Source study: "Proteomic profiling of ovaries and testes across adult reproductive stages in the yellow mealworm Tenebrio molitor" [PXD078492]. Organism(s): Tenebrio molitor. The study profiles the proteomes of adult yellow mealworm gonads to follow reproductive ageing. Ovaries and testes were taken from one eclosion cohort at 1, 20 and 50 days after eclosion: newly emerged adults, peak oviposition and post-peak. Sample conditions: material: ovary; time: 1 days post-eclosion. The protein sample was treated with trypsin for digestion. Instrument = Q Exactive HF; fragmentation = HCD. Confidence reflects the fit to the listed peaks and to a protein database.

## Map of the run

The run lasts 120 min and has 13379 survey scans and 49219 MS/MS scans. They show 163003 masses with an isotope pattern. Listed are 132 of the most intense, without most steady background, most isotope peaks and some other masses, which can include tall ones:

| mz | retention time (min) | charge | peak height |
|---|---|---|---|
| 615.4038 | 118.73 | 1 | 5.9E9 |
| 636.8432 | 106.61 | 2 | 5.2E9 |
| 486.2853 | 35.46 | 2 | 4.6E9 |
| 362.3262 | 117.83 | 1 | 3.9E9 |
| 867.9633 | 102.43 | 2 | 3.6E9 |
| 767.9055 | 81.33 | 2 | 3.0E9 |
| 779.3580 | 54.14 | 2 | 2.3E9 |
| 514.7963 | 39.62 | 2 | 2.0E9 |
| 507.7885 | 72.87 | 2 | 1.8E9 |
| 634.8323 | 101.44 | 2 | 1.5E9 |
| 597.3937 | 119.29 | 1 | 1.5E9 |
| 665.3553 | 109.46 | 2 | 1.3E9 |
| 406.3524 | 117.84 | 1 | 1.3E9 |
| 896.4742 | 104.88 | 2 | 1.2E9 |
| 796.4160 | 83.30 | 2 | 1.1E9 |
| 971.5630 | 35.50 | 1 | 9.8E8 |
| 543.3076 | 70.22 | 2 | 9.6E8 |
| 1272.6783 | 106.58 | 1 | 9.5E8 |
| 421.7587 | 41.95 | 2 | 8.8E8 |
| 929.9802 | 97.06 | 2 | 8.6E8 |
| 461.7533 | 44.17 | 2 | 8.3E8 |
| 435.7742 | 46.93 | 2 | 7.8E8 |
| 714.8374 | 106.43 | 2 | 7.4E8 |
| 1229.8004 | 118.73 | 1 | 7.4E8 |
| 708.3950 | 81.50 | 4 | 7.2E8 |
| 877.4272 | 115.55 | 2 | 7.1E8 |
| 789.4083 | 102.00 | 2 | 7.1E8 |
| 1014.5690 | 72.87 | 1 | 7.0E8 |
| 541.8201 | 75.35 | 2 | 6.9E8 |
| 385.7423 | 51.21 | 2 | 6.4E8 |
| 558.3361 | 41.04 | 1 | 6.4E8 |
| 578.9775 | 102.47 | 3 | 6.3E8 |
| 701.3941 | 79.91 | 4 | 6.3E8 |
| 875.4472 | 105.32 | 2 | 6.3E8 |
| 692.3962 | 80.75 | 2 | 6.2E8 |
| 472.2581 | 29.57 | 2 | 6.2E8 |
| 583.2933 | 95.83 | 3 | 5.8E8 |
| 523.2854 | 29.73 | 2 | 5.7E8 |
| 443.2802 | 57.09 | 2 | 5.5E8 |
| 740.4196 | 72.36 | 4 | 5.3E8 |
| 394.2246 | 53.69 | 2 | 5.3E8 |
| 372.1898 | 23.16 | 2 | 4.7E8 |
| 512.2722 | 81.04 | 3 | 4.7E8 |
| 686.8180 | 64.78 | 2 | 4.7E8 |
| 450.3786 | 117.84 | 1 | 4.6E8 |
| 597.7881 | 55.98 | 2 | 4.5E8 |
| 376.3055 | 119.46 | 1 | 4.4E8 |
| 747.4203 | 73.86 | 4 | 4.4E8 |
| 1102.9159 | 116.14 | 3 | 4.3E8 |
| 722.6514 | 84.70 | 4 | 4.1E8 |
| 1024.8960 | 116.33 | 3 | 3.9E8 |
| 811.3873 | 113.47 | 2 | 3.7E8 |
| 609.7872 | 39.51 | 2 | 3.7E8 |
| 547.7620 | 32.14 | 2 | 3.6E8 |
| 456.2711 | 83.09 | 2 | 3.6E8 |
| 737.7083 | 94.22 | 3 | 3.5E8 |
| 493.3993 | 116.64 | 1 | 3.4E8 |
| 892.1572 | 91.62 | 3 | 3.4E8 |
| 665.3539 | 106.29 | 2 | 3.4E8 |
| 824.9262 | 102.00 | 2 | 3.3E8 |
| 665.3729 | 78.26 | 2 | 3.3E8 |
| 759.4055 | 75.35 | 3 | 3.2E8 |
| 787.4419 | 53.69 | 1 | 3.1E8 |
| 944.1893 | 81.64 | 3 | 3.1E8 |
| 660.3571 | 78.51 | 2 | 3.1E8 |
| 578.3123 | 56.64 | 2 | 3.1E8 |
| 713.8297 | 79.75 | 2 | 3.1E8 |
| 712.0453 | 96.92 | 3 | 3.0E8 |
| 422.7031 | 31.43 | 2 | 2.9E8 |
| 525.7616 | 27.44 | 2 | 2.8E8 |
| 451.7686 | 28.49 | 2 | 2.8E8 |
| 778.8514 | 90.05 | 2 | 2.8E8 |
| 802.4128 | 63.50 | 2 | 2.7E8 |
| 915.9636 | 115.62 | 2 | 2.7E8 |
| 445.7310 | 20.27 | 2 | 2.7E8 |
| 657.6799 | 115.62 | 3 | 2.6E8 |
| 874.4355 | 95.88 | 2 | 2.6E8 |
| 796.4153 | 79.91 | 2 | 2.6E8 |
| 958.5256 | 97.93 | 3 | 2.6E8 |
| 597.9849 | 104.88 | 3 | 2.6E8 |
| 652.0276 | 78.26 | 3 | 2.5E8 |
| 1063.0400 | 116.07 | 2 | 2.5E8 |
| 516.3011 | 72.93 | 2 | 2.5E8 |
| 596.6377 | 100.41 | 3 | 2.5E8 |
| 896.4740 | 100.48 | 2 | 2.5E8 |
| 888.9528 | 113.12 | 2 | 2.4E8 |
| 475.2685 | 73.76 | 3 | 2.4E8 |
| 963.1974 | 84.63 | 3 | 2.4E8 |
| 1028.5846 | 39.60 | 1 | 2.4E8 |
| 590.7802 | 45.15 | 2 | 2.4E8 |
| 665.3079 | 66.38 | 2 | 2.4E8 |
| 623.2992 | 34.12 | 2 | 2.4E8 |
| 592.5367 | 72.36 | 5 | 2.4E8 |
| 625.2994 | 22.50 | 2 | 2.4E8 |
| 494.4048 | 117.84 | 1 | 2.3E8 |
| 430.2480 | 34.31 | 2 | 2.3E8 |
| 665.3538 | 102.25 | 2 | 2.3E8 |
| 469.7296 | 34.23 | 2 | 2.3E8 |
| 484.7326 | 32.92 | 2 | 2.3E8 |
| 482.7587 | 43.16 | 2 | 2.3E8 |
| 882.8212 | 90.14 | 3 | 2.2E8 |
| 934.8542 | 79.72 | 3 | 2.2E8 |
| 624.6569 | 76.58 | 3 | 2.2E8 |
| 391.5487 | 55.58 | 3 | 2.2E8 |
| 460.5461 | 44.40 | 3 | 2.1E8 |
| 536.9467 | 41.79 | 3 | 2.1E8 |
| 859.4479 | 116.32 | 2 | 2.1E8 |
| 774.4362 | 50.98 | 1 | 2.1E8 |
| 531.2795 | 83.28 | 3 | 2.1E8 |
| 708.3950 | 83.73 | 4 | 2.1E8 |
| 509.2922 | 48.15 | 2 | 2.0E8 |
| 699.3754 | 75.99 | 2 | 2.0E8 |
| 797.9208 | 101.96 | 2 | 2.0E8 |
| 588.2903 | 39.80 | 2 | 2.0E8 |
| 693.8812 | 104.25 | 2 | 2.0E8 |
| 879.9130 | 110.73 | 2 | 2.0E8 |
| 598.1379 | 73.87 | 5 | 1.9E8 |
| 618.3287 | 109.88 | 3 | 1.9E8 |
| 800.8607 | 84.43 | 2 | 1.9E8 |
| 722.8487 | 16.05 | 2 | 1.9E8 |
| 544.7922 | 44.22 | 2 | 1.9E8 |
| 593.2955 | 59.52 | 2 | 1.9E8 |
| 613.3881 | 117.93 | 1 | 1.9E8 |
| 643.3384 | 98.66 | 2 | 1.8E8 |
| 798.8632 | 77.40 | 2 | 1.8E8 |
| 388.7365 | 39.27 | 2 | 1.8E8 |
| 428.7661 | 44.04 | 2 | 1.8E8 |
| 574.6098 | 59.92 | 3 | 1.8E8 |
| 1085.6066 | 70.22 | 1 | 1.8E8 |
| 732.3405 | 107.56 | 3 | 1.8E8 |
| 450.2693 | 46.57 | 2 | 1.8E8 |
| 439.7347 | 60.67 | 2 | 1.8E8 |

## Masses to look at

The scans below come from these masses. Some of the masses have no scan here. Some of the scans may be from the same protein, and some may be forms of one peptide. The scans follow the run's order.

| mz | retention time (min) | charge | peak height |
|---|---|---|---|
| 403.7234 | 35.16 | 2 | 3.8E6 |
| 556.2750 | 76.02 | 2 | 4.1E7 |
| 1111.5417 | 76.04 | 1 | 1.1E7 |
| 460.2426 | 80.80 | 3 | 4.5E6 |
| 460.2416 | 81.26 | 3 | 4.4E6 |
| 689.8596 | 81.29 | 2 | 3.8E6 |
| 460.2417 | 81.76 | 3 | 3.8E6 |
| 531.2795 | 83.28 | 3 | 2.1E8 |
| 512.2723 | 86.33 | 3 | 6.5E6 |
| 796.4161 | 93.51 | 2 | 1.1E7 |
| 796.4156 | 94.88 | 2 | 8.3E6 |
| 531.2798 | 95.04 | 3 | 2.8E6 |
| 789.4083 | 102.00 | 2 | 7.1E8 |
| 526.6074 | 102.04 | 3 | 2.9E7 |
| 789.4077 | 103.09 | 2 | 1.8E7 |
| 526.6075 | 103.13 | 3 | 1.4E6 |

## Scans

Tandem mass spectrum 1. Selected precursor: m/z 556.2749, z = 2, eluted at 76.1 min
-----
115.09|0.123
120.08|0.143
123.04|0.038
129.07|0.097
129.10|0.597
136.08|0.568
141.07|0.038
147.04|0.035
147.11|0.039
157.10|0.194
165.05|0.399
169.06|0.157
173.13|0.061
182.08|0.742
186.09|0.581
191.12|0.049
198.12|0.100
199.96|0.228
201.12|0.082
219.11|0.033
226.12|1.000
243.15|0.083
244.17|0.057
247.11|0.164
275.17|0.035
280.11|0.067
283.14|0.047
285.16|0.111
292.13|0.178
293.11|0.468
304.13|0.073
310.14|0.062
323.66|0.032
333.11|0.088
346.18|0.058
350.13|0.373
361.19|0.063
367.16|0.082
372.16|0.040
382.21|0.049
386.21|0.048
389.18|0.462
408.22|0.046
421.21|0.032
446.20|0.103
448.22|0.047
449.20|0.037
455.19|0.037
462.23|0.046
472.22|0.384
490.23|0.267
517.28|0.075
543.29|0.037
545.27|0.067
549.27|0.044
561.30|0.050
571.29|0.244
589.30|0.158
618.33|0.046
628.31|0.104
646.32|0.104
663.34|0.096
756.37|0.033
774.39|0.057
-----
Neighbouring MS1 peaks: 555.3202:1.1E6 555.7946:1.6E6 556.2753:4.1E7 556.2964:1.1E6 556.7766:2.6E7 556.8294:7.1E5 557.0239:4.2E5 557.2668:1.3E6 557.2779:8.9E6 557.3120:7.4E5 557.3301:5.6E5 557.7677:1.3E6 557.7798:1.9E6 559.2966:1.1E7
Annotated peaks: [(182.08, "y_1 +Y"), (310.14, "y_2 +Q"), (367.16, "y_3 +G"), (157.10, "b_2 +GV"), (382.21, "b_4 +PQ"), (545.27, "b_5 +Y"), (646.32, "b_6 +T"), (292.13, "y_2-H2O"), (293.11, "y_2-NH3"), (350.13, "y_3-NH3"), (448.22, "y_4-H2O"), (449.20, "y_4-NH3"), (549.27, "y_5-H2O"), (628.31, "b_6-H2O"), (129.10, "a_2"), (618.33, "a_6"), (285.16, "internal VGQ"), (389.18, "internal PQY"), (421.21, "internal YTVG"), (490.23, "internal PQYT"), (589.30, "internal PQYTV"), (136.08, "Imm-Y")]
Suggested sequence: GVPQYTVGQY, probability 0.99
From: 56 kDa early-staged encapsulation-inducing protein (enp-2, Q9Y1W6)

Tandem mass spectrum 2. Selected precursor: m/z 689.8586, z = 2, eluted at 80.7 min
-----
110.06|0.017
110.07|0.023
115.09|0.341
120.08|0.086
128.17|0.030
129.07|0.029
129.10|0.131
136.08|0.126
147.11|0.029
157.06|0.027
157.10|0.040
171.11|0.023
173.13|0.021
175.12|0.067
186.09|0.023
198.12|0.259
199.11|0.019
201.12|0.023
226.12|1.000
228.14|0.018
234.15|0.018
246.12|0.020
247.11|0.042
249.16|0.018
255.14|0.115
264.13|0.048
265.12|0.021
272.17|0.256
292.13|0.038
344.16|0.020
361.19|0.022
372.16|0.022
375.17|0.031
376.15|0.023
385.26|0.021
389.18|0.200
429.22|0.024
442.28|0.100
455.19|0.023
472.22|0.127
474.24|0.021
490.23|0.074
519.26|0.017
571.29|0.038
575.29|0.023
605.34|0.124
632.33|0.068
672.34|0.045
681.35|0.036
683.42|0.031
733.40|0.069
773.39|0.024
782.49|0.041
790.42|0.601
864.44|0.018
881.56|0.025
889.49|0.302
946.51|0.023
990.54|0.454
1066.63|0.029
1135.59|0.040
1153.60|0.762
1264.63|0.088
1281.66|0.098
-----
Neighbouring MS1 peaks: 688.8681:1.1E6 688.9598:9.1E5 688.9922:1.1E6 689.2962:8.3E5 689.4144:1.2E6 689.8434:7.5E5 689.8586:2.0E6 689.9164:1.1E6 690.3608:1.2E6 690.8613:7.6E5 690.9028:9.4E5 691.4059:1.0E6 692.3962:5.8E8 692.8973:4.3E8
Annotated peaks: [(175.12, "y_1 +R"), (272.17, "y_2 +P"), (385.26, "y_3 +I"), (442.28, "y_4 +G"), (605.34, "y_5 +Y"), (733.40, "y_6 +Q"), (790.42, "y_7 +G"), (889.49, "y_8 +V"), (990.54, "y_9 +T"), (1153.60, "y_10 +Y"), (1281.66, "y_11 +Q"), (226.12, "b_2 +PQ"), (389.18, "b_3 +Y"), (490.23, "b_4 +T"), (255.14, "y_2-NH3"), (773.39, "y_7-NH3"), (1135.59, "y_10-H2O"), (1264.63, "y_11-NH3"), (632.33, "y_11-H2O++"), (372.16, "b_3-NH3"), (472.22, "b_4-H2O"), (571.29, "b_5-H2O"), (198.12, "a_2"), (361.19, "a_3"), (681.35, "precursor-NH3++"), (129.10, "internal VG-CO"), (157.10, "internal VG"), (171.11, "internal GI"), (173.13, "internal TV-CO"), (186.09, "internal GQ"), (201.12, "internal TV"), (247.11, "internal YT-H2O"), (264.13, "internal QY-CO"), (265.12, "internal YT"), (292.13, "internal QY"), (136.08, "Imm-Y")]
Suggested sequence: PQYTVGQYGIPR, probability 0.99
From: 56 kDa early-staged encapsulation-inducing protein (enp-2, Q9Y1W6)

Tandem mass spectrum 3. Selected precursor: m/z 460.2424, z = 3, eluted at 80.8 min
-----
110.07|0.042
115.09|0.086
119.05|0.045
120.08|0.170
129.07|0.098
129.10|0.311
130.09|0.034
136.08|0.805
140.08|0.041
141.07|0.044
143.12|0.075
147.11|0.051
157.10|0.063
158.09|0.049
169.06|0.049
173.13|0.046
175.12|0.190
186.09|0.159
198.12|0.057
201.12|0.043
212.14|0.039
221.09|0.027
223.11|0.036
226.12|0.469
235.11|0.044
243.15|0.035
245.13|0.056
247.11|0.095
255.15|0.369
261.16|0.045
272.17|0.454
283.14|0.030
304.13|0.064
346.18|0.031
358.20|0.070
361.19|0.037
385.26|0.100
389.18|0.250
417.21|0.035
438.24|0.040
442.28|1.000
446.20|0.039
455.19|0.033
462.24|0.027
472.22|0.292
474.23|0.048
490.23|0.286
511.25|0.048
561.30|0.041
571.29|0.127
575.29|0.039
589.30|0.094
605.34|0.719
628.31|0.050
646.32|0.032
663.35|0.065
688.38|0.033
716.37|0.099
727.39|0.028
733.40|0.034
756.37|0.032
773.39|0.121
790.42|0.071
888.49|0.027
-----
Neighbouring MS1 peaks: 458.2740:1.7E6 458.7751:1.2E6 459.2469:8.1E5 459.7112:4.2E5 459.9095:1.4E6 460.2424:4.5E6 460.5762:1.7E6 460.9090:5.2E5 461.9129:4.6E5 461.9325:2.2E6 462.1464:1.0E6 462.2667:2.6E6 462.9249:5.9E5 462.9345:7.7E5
The same neutral mass as scan 2, at another charge and at about the same time. The peaks in common include that scan's b_4, y_1, y_2, y_3, y_4, y_5, y_6 and y_7.
Annotated peaks: [(175.12, "y_1 +R"), (272.17, "y_2 +P"), (385.26, "y_3 +I"), (442.28, "y_4 +G"), (605.34, "y_5 +Y"), (733.40, "y_6 +Q"), (790.42, "y_7 +G"), (226.12, "b_2 +PQ"), (389.18, "b_3 +Y"), (490.23, "b_4 +T"), (589.30, "b_5 +V"), (646.32, "b_6 +G"), (158.09, "y_1-NH3"), (255.15, "y_2-NH3"), (716.37, "y_6-NH3"), (773.39, "y_7-NH3"), (472.22, "b_4-H2O"), (571.29, "b_5-H2O"), (628.31, "b_6-H2O"), (756.37, "b_7-H2O"), (198.12, "a_2"), (361.19, "a_3"), (462.24, "a_4"), (561.30, "a_5"), (129.10, "internal VG-CO"), (157.10, "internal VG"), (173.13, "internal TV-CO"), (186.09, "internal GQ"), (201.12, "internal TV"), (221.09, "internal YG"), (136.08, "Imm-Y")]
Suggested sequence: PQYTVGQYGIPR, probability 0.99
From: 56 kDa early-staged encapsulation-inducing protein (enp-2, Q9Y1W6)

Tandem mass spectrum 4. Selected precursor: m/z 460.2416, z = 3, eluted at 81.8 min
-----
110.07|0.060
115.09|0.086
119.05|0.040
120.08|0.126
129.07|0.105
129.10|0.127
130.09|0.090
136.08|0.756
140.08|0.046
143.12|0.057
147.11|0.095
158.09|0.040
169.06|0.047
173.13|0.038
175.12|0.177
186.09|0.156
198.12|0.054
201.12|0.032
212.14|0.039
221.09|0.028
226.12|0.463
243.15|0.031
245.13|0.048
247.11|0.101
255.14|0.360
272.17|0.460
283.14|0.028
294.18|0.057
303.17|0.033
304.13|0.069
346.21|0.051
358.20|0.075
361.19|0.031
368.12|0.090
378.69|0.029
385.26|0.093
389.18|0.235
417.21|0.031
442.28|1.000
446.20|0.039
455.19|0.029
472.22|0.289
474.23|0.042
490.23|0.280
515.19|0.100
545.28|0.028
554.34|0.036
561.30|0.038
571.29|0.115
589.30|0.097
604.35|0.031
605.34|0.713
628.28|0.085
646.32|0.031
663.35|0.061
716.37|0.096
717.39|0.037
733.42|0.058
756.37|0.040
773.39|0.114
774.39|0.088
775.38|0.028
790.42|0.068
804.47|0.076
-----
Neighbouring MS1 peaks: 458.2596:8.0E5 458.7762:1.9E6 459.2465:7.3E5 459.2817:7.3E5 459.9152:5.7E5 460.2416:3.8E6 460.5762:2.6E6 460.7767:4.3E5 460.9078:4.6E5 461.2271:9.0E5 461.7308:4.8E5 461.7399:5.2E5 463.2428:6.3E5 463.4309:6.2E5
The same neutral mass as scan 2, at another charge. The peaks in common include scan 2's b_3, b_4, y_1, y_2, y_3, y_4, y_5 and y_7.
Annotated peaks: [(175.12, "y_1 +R"), (272.17, "y_2 +P"), (385.26, "y_3 +I"), (442.28, "y_4 +G"), (605.34, "y_5 +Y"), (303.17, "y_5++"), (790.42, "y_7 +GQ"), (226.12, "b_2 +PQ"), (389.18, "b_3 +Y"), (490.23, "b_4 +T"), (589.30, "b_5 +V"), (646.32, "b_6 +G"), (158.09, "y_1-NH3"), (255.14, "y_2-NH3"), (716.37, "y_6-NH3"), (773.39, "y_7-NH3"), (472.22, "b_4-H2O"), (571.29, "b_5-H2O"), (756.37, "b_7-H2O"), (198.12, "a_2"), (361.19, "a_3"), (561.30, "a_5"), (173.13, "internal TV-CO"), (186.09, "internal GQ"), (201.12, "internal TV"), (221.09, "internal YG"), (136.08, "Imm-Y")]
Suggested sequence: PQYTVGQYGIPR, probability 0.99
From: 56 kDa early-staged encapsulation-inducing protein (enp-2, Q9Y1W6)

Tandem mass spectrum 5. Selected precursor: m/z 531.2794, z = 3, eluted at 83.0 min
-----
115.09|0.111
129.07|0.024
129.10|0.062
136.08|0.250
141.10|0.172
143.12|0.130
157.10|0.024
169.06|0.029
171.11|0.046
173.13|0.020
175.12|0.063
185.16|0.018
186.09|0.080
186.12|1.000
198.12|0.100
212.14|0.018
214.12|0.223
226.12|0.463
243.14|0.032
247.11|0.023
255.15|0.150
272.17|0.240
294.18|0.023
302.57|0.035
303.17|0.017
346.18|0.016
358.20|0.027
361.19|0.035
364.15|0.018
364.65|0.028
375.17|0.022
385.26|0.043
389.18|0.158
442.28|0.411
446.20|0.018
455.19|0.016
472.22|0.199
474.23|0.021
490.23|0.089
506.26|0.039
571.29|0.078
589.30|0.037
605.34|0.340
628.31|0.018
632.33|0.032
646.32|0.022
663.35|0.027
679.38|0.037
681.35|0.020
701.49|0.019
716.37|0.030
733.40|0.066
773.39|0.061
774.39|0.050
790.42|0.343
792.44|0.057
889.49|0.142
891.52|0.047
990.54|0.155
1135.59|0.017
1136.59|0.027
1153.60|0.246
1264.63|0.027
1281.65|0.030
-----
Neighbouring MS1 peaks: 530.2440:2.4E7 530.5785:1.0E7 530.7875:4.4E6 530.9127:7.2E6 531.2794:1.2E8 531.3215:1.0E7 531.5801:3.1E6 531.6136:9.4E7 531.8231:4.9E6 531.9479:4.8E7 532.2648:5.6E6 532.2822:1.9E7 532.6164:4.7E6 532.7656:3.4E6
Against scan 3, the neutral mass is about 213.11 Da heavier. Shared peaks include scan 3's y_1, y_2, y_3, y_4, y_5, y_6 and y_7.
Annotated peaks: [(175.12, "y_1 +R"), (272.17, "y_2 +P"), (385.26, "y_3 +I"), (442.28, "y_4 +G"), (605.34, "y_5 +Y"), (303.17, "y_5++"), (733.40, "y_6 +Q"), (790.42, "y_7 +G"), (889.49, "y_8 +V"), (990.54, "y_9 +T"), (1153.60, "y_10 +Y"), (1281.65, "y_11 +Q"), (214.12, "b_2 +[Carbamidomethyl]-GV"), (255.15, "y_2-NH3"), (716.37, "y_6-NH3"), (773.39, "y_7-NH3"), (1135.59, "y_10-H2O"), (1264.63, "y_11-NH3"), (632.33, "y_11-H2O++"), (681.35, "y_12-NH3++"), (186.12, "a_2"), (129.10, "internal VG-CO"), (143.12, "internal GI-CO"), (157.10, "internal VG"), (171.11, "internal GI"), (186.09, "internal GQ"), (198.12, "internal PQ-CO"), (226.12, "internal PQ"), (389.18, "internal PQY"), (490.23, "internal PQYT"), (589.30, "internal PQYTV"), (646.32, "internal PQYTVG"), (136.08, "Imm-Y")]
Suggested sequence: [Carbamidomethyl]-GVPQYTVGQYGIPR, probability 0.70
From: 56 kDa early-staged encapsulation-inducing protein (enp-2, Q9Y1W6), if the peptide is right

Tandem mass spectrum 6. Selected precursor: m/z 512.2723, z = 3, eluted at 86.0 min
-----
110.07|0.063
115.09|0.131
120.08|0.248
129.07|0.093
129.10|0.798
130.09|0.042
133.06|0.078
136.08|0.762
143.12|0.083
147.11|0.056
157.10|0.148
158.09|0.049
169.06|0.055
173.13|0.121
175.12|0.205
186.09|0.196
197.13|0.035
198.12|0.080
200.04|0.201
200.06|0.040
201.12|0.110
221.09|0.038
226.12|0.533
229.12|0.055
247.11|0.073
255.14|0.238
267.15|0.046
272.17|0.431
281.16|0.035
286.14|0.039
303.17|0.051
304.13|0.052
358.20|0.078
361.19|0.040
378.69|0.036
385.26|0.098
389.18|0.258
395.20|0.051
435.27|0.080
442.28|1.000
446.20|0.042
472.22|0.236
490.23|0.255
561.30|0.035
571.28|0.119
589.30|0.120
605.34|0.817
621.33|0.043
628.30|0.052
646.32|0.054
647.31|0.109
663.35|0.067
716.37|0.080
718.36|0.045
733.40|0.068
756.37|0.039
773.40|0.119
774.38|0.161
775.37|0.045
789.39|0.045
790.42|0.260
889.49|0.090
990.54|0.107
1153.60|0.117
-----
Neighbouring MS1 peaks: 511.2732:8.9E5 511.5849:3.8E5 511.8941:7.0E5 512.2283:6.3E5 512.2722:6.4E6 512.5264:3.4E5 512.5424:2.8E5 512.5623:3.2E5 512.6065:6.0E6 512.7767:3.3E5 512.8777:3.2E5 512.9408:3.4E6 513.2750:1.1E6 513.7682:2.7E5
Against scan 3, this peptide measures about 156.09 Da heavier. The peaks in common include scan 3's y_1, y_2, y_3, y_4, y_5, y_6 and y_7. Moved by the same mass: that scan's b_4 to 646.32 (b_6 here).
Annotated peaks: [(175.12, "y_1 +R"), (272.17, "y_2 +P"), (385.26, "y_3 +I"), (442.28, "y_4 +G"), (605.34, "y_5 +Y"), (303.17, "y_5++"), (733.40, "y_6 +Q"), (790.42, "y_7 +G"), (889.49, "y_8 +V"), (990.54, "y_9 +T"), (1153.60, "y_10 +Y"), (157.10, "b_2 +GV"), (646.32, "b_6"), (158.09, "y_1-NH3"), (255.14, "y_2-NH3"), (716.37, "y_6-NH3"), (773.40, "y_7-NH3"), (628.30, "b_6-H2O"), (129.10, "a_2"), (173.13, "internal TV-CO"), (186.09, "internal GQ"), (197.13, "internal VP"), (198.12, "internal PQ-CO"), (201.12, "internal TV"), (221.09, "internal YG"), (226.12, "internal PQ"), (389.18, "internal PQY"), (490.23, "internal PQYT"), (589.30, "internal PQYTV"), (136.08, "Imm-Y")]
Suggested sequence: GVPQYTVGQYGIPR, probability 0.99
From: 56 kDa early-staged encapsulation-inducing protein (enp-2, Q9Y1W6)

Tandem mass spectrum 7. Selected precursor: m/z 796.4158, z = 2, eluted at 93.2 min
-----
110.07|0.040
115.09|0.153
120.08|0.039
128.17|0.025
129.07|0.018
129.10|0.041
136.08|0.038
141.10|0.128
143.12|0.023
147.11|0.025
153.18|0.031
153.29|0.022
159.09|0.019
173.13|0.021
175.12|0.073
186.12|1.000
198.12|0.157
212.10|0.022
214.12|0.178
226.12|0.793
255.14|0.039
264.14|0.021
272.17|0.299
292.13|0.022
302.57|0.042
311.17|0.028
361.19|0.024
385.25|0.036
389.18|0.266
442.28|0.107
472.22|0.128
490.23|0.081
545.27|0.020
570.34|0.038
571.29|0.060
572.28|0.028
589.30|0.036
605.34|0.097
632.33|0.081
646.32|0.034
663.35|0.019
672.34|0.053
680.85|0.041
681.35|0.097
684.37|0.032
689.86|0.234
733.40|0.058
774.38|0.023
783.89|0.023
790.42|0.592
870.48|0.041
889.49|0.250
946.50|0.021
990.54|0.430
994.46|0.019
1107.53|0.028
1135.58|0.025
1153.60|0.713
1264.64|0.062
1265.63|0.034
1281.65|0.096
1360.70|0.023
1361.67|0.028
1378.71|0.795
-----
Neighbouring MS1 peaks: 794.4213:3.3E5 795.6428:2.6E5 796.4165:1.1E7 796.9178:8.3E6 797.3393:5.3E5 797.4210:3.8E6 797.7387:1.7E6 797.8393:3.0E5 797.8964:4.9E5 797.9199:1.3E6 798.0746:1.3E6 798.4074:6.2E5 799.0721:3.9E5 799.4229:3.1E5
Compared with scan 6, the neutral mass is about 57.02 Da heavier. Recurring here: scan 6's y_3, y_4, y_5, y_6, y_7, y_8, y_9 and y_10. Shifted by that mass: that scan's b_2 to 214.12.
Annotated peaks: [(175.12, "y_1 +R"), (272.17, "y_2 +P"), (385.25, "y_3 +I"), (442.28, "y_4 +G"), (605.34, "y_5 +Y"), (733.40, "y_6 +Q"), (790.42, "y_7 +G"), (889.49, "y_8 +V"), (990.54, "y_9 +T"), (1153.60, "y_10 +Y"), (1281.65, "y_11 +Q"), (1378.71, "y_12 +P"), (689.86, "y_12++"), (214.12, "b_2 +[Carbamidomethyl]-GV"), (311.17, "b_3 +P"), (255.14, "y_2-NH3"), (1264.64, "y_11-NH3"), (632.33, "y_11-H2O++"), (1360.70, "y_12-H2O"), (1361.67, "y_12-NH3"), (680.85, "y_12-H2O++"), (681.35, "y_12-NH3++"), (186.12, "a_2"), (198.12, "internal PQ-CO"), (226.12, "internal PQ"), (264.14, "internal QY-CO"), (292.13, "internal QY"), (389.18, "internal PQY"), (490.23, "internal PQYT"), (589.30, "internal PQYTV"), (646.32, "internal PQYTVG"), (136.08, "Imm-Y")]
Suggested sequence: [Carbamidomethyl]-GVPQYTVGQYGIPR, probability 0.70
From: 56 kDa early-staged encapsulation-inducing protein (enp-2, Q9Y1W6), if the peptide is right

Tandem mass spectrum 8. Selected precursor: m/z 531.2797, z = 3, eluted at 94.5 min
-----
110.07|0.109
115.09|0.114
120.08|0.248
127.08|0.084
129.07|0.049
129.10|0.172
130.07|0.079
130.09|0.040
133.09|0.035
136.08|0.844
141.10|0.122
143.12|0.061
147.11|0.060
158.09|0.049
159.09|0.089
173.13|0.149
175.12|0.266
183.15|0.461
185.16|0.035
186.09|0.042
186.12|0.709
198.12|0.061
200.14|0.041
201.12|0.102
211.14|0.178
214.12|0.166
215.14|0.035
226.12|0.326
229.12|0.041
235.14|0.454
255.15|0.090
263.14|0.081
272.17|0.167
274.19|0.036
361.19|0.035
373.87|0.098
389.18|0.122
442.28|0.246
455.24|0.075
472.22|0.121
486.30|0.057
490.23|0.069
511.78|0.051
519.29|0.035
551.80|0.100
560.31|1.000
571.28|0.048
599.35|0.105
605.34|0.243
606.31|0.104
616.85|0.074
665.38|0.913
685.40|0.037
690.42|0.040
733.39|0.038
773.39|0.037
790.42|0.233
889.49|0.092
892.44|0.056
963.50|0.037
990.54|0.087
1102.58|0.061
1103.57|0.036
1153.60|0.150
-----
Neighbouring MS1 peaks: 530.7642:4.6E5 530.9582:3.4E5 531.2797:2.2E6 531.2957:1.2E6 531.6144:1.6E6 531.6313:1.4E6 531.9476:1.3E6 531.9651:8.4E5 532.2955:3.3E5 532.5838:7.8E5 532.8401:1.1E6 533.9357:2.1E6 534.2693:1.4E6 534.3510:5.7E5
Against scan 6, this peptide measures about 57.02 Da heavier. The peaks in common include that scan's y_1, y_2, y_4, y_5, y_7, y_8, y_9 and y_10. Moved by the same mass: that scan's b_2 to 214.12.
Annotated peaks: [(175.12, "y_1 +R"), (272.17, "y_2 +P"), (442.28, "y_4 +GI"), (605.34, "y_5 +Y"), (790.42, "y_7 +GQ"), (889.49, "y_8 +V"), (990.54, "y_9 +T"), (1153.60, "y_10 +Y"), (214.12, "b_2 +[Carbamidomethyl]-GV"), (158.09, "y_1-NH3"), (255.15, "y_2-NH3"), (773.39, "y_7-NH3"), (186.12, "a_2"), (389.18, "internal PQY"), (490.23, "internal PQYT"), (136.08, "Imm-Y")]
Suggested sequence: [Carbamidomethyl]-GVPQYTVGQYGIPR, probability 0.65
From: 56 kDa early-staged encapsulation-inducing protein (enp-2, Q9Y1W6), if the peptide is right

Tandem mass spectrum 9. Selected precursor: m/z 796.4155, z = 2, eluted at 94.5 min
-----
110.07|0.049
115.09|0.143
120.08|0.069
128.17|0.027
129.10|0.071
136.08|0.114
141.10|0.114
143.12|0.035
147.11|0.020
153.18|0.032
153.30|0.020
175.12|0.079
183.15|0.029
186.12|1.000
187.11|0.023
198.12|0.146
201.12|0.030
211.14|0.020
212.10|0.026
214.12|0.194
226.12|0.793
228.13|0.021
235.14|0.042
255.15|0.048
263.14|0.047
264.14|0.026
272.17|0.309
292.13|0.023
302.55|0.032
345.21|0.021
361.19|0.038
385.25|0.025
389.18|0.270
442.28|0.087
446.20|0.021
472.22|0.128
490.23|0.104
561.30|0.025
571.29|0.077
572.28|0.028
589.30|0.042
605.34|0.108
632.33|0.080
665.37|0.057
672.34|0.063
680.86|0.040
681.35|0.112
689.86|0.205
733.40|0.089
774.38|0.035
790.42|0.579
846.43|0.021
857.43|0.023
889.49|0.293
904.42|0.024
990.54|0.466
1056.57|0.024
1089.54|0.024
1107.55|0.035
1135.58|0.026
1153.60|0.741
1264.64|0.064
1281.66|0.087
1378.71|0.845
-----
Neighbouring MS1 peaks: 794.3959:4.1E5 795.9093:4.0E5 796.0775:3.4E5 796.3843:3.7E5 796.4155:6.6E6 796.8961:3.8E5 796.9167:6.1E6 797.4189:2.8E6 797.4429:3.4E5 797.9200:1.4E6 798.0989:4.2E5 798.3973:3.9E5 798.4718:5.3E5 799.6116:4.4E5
Relative to scan 6, the neutral mass is about 57.02 Da heavier. The peaks in common include scan 6's y_3, y_4, y_5, y_6, y_7, y_8, y_9 and y_10. Shifted by that mass: that scan's b_2 to 214.12.
Annotated peaks: [(175.12, "y_1 +R"), (272.17, "y_2 +P"), (385.25, "y_3 +I"), (442.28, "y_4 +G"), (605.34, "y_5 +Y"), (733.40, "y_6 +Q"), (790.42, "y_7 +G"), (889.49, "y_8 +V"), (990.54, "y_9 +T"), (1153.60, "y_10 +Y"), (1281.66, "y_11 +Q"), (1378.71, "y_12 +P"), (689.86, "y_12++"), (214.12, "b_2 +[Carbamidomethyl]-GV"), (255.15, "y_2-NH3"), (1264.64, "y_11-NH3"), (632.33, "y_11-H2O++"), (680.86, "y_12-H2O++"), (681.35, "y_12-NH3++"), (186.12, "a_2"), (183.15, "internal IP-CO"), (198.12, "internal PQ-CO"), (201.12, "internal TV"), (211.14, "internal IP"), (226.12, "internal PQ"), (264.14, "internal QY-CO"), (292.13, "internal QY"), (389.18, "internal PQY"), (490.23, "internal PQYT"), (589.30, "internal PQYTV"), (136.08, "Imm-Y")]
Suggested sequence: [Carbamidomethyl]-GVPQYTVGQYGIPR, probability 0.70
From: 56 kDa early-staged encapsulation-inducing protein (enp-2, Q9Y1W6), if the peptide is right

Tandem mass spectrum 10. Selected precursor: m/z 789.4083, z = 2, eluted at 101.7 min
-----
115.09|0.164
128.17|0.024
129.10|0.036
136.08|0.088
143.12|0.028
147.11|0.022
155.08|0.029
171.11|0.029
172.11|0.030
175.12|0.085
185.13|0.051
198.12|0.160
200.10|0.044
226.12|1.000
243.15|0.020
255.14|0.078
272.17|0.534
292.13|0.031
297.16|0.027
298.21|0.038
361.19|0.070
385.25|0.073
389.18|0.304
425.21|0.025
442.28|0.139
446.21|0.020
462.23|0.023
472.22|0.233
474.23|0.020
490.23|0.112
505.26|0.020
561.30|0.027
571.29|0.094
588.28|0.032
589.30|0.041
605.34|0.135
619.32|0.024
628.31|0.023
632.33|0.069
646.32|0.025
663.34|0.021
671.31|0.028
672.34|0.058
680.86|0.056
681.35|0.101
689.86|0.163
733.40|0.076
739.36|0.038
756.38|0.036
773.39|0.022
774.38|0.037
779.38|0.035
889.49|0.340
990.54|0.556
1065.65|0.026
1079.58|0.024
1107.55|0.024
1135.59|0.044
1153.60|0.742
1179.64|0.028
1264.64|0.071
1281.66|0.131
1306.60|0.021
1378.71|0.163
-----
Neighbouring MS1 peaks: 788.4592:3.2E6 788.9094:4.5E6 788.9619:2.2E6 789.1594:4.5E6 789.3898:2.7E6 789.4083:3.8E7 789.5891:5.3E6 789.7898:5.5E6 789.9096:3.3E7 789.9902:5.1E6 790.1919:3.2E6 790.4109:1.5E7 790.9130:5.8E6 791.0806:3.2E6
Relative to scan 6, the neutral mass is about 43.01 Da heavier. Shared peaks include that scan's y_2, y_3, y_4, y_5, y_6, y_8, y_9 and y_10. Shifted by that mass: scan 6's b_2 to 200.10.
Annotated peaks: [(175.12, "y_1 +R"), (272.17, "y_2 +P"), (385.25, "y_3 +I"), (442.28, "y_4 +G"), (605.34, "y_5 +Y"), (733.40, "y_6 +Q"), (889.49, "y_8 +VG"), (990.54, "y_9 +T"), (1153.60, "y_10 +Y"), (1281.66, "y_11 +Q"), (1378.71, "y_12 +P"), (689.86, "y_12++"), (200.10, "b_2 +[Carbamyl]-GV"), (297.16, "b_3 +P"), (425.21, "b_4 +Q"), (588.28, "b_5 +Y"), (255.14, "y_2-NH3"), (773.39, "y_7-NH3"), (1135.59, "y_10-H2O"), (1264.64, "y_11-NH3"), (632.33, "y_11-H2O++"), (680.86, "y_12-H2O++"), (681.35, "y_12-NH3++"), (671.31, "b_6-H2O"), (172.11, "a_2"), (143.12, "internal GI-CO"), (171.11, "internal GI"), (198.12, "internal PQ-CO"), (226.12, "internal PQ"), (292.13, "internal QY"), (389.18, "internal PQY"), (462.23, "internal QYGI"), (490.23, "internal PQYT"), (589.30, "internal PQYTV"), (646.32, "internal PQYTVG"), (136.08, "Imm-Y")]
Suggested sequence: [Carbamyl]-GVPQYTVGQYGIPR, probability 0.85
From: 56 kDa early-staged encapsulation-inducing protein (enp-2, Q9Y1W6)

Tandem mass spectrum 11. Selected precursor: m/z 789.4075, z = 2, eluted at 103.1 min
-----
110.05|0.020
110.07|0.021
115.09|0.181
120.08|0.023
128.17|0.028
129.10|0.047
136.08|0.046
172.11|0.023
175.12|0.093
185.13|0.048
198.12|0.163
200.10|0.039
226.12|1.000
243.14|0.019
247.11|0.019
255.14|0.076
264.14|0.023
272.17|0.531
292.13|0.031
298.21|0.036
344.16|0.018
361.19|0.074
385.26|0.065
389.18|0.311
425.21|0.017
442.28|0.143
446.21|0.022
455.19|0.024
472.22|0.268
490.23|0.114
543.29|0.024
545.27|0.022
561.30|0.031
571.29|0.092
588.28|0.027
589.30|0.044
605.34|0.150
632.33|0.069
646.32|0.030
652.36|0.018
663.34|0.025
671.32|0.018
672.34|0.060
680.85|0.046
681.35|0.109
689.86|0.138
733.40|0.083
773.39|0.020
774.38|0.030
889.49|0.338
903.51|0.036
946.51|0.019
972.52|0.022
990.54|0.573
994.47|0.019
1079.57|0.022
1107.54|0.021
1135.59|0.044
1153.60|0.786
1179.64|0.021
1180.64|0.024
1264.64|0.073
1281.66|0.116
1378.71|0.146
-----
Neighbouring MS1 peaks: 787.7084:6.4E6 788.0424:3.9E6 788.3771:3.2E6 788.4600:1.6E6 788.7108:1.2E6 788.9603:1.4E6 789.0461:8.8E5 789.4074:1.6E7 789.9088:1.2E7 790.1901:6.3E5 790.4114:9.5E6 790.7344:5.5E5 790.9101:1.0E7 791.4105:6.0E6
Same precursor as scan 10. Recurring here: that scan's y_5, y_6, y_8, y_9, y_10, y_11, y_12 and y_12++.
Annotated peaks: [(175.12, "y_1 +R"), (272.17, "y_2 +P"), (385.26, "y_3 +I"), (442.28, "y_4 +G"), (605.34, "y_5 +Y"), (733.40, "y_6 +Q"), (889.49, "y_8 +VG"), (990.54, "y_9 +T"), (1153.60, "y_10 +Y"), (1281.66, "y_11 +Q"), (1378.71, "y_12 +P"), (689.86, "y_12++"), (200.10, "b_2 +[Carbamyl]-GV"), (425.21, "b_4 +PQ"), (588.28, "b_5 +Y"), (255.14, "y_2-NH3"), (773.39, "y_7-NH3"), (972.52, "y_9-H2O"), (1135.59, "y_10-H2O"), (1264.64, "y_11-NH3"), (632.33, "y_11-H2O++"), (680.85, "y_12-H2O++"), (681.35, "y_12-NH3++"), (671.32, "b_6-H2O"), (172.11, "a_2"), (198.12, "internal PQ-CO"), (226.12, "internal PQ"), (264.14, "internal QY-CO"), (292.13, "internal QY"), (389.18, "internal PQY"), (490.23, "internal PQYT"), (589.30, "internal PQYTV"), (646.32, "internal PQYTVG"), (136.08, "Imm-Y")]
Suggested sequence: [Carbamyl]-GVPQYTVGQYGIPR, probability 0.85
From: 56 kDa early-staged encapsulation-inducing protein (enp-2, Q9Y1W6)

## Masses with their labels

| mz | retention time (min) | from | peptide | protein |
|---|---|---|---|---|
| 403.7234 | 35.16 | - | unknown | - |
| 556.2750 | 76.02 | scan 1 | GVPQYTVGQY | enp-2 |
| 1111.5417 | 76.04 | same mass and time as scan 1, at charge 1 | GVPQYTVGQY | enp-2 |
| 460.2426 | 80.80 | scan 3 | PQYTVGQYGIPR | enp-2 |
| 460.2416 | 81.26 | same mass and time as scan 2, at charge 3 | PQYTVGQYGIPR | enp-2 |
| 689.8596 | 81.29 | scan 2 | PQYTVGQYGIPR | enp-2 |
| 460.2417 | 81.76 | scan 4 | PQYTVGQYGIPR | enp-2 |
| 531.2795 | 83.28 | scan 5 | [Carbamidomethyl]-GVPQYTVGQYGIPR (uncertain) | enp-2, if the peptide is right |
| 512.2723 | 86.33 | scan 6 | GVPQYTVGQYGIPR | enp-2 |
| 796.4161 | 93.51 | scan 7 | [Carbamidomethyl]-GVPQYTVGQYGIPR (uncertain) | enp-2, if the peptide is right |
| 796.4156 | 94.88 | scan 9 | [Carbamidomethyl]-GVPQYTVGQYGIPR (uncertain) | enp-2, if the peptide is right |
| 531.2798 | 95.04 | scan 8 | [Carbamidomethyl]-GVPQYTVGQYGIPR (uncertain) | enp-2, if the peptide is right |
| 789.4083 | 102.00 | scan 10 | [Carbamyl]-GVPQYTVGQYGIPR | enp-2 |
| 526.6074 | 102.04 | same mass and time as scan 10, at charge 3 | [Carbamyl]-GVPQYTVGQYGIPR | enp-2 |
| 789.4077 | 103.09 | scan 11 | [Carbamyl]-GVPQYTVGQYGIPR | enp-2 |
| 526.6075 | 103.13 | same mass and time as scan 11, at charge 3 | [Carbamyl]-GVPQYTVGQYGIPR | enp-2 |

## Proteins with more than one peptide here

- Scans 1, 2, 3, 4, 6, 10 and 11: 3 peptides of 56 kDa early-staged encapsulation-inducing protein (enp-2, Q9Y1W6). These scans cover residues 507-520 of its 579 residues. Scans 5, 7, 8 and 9 may belong here too.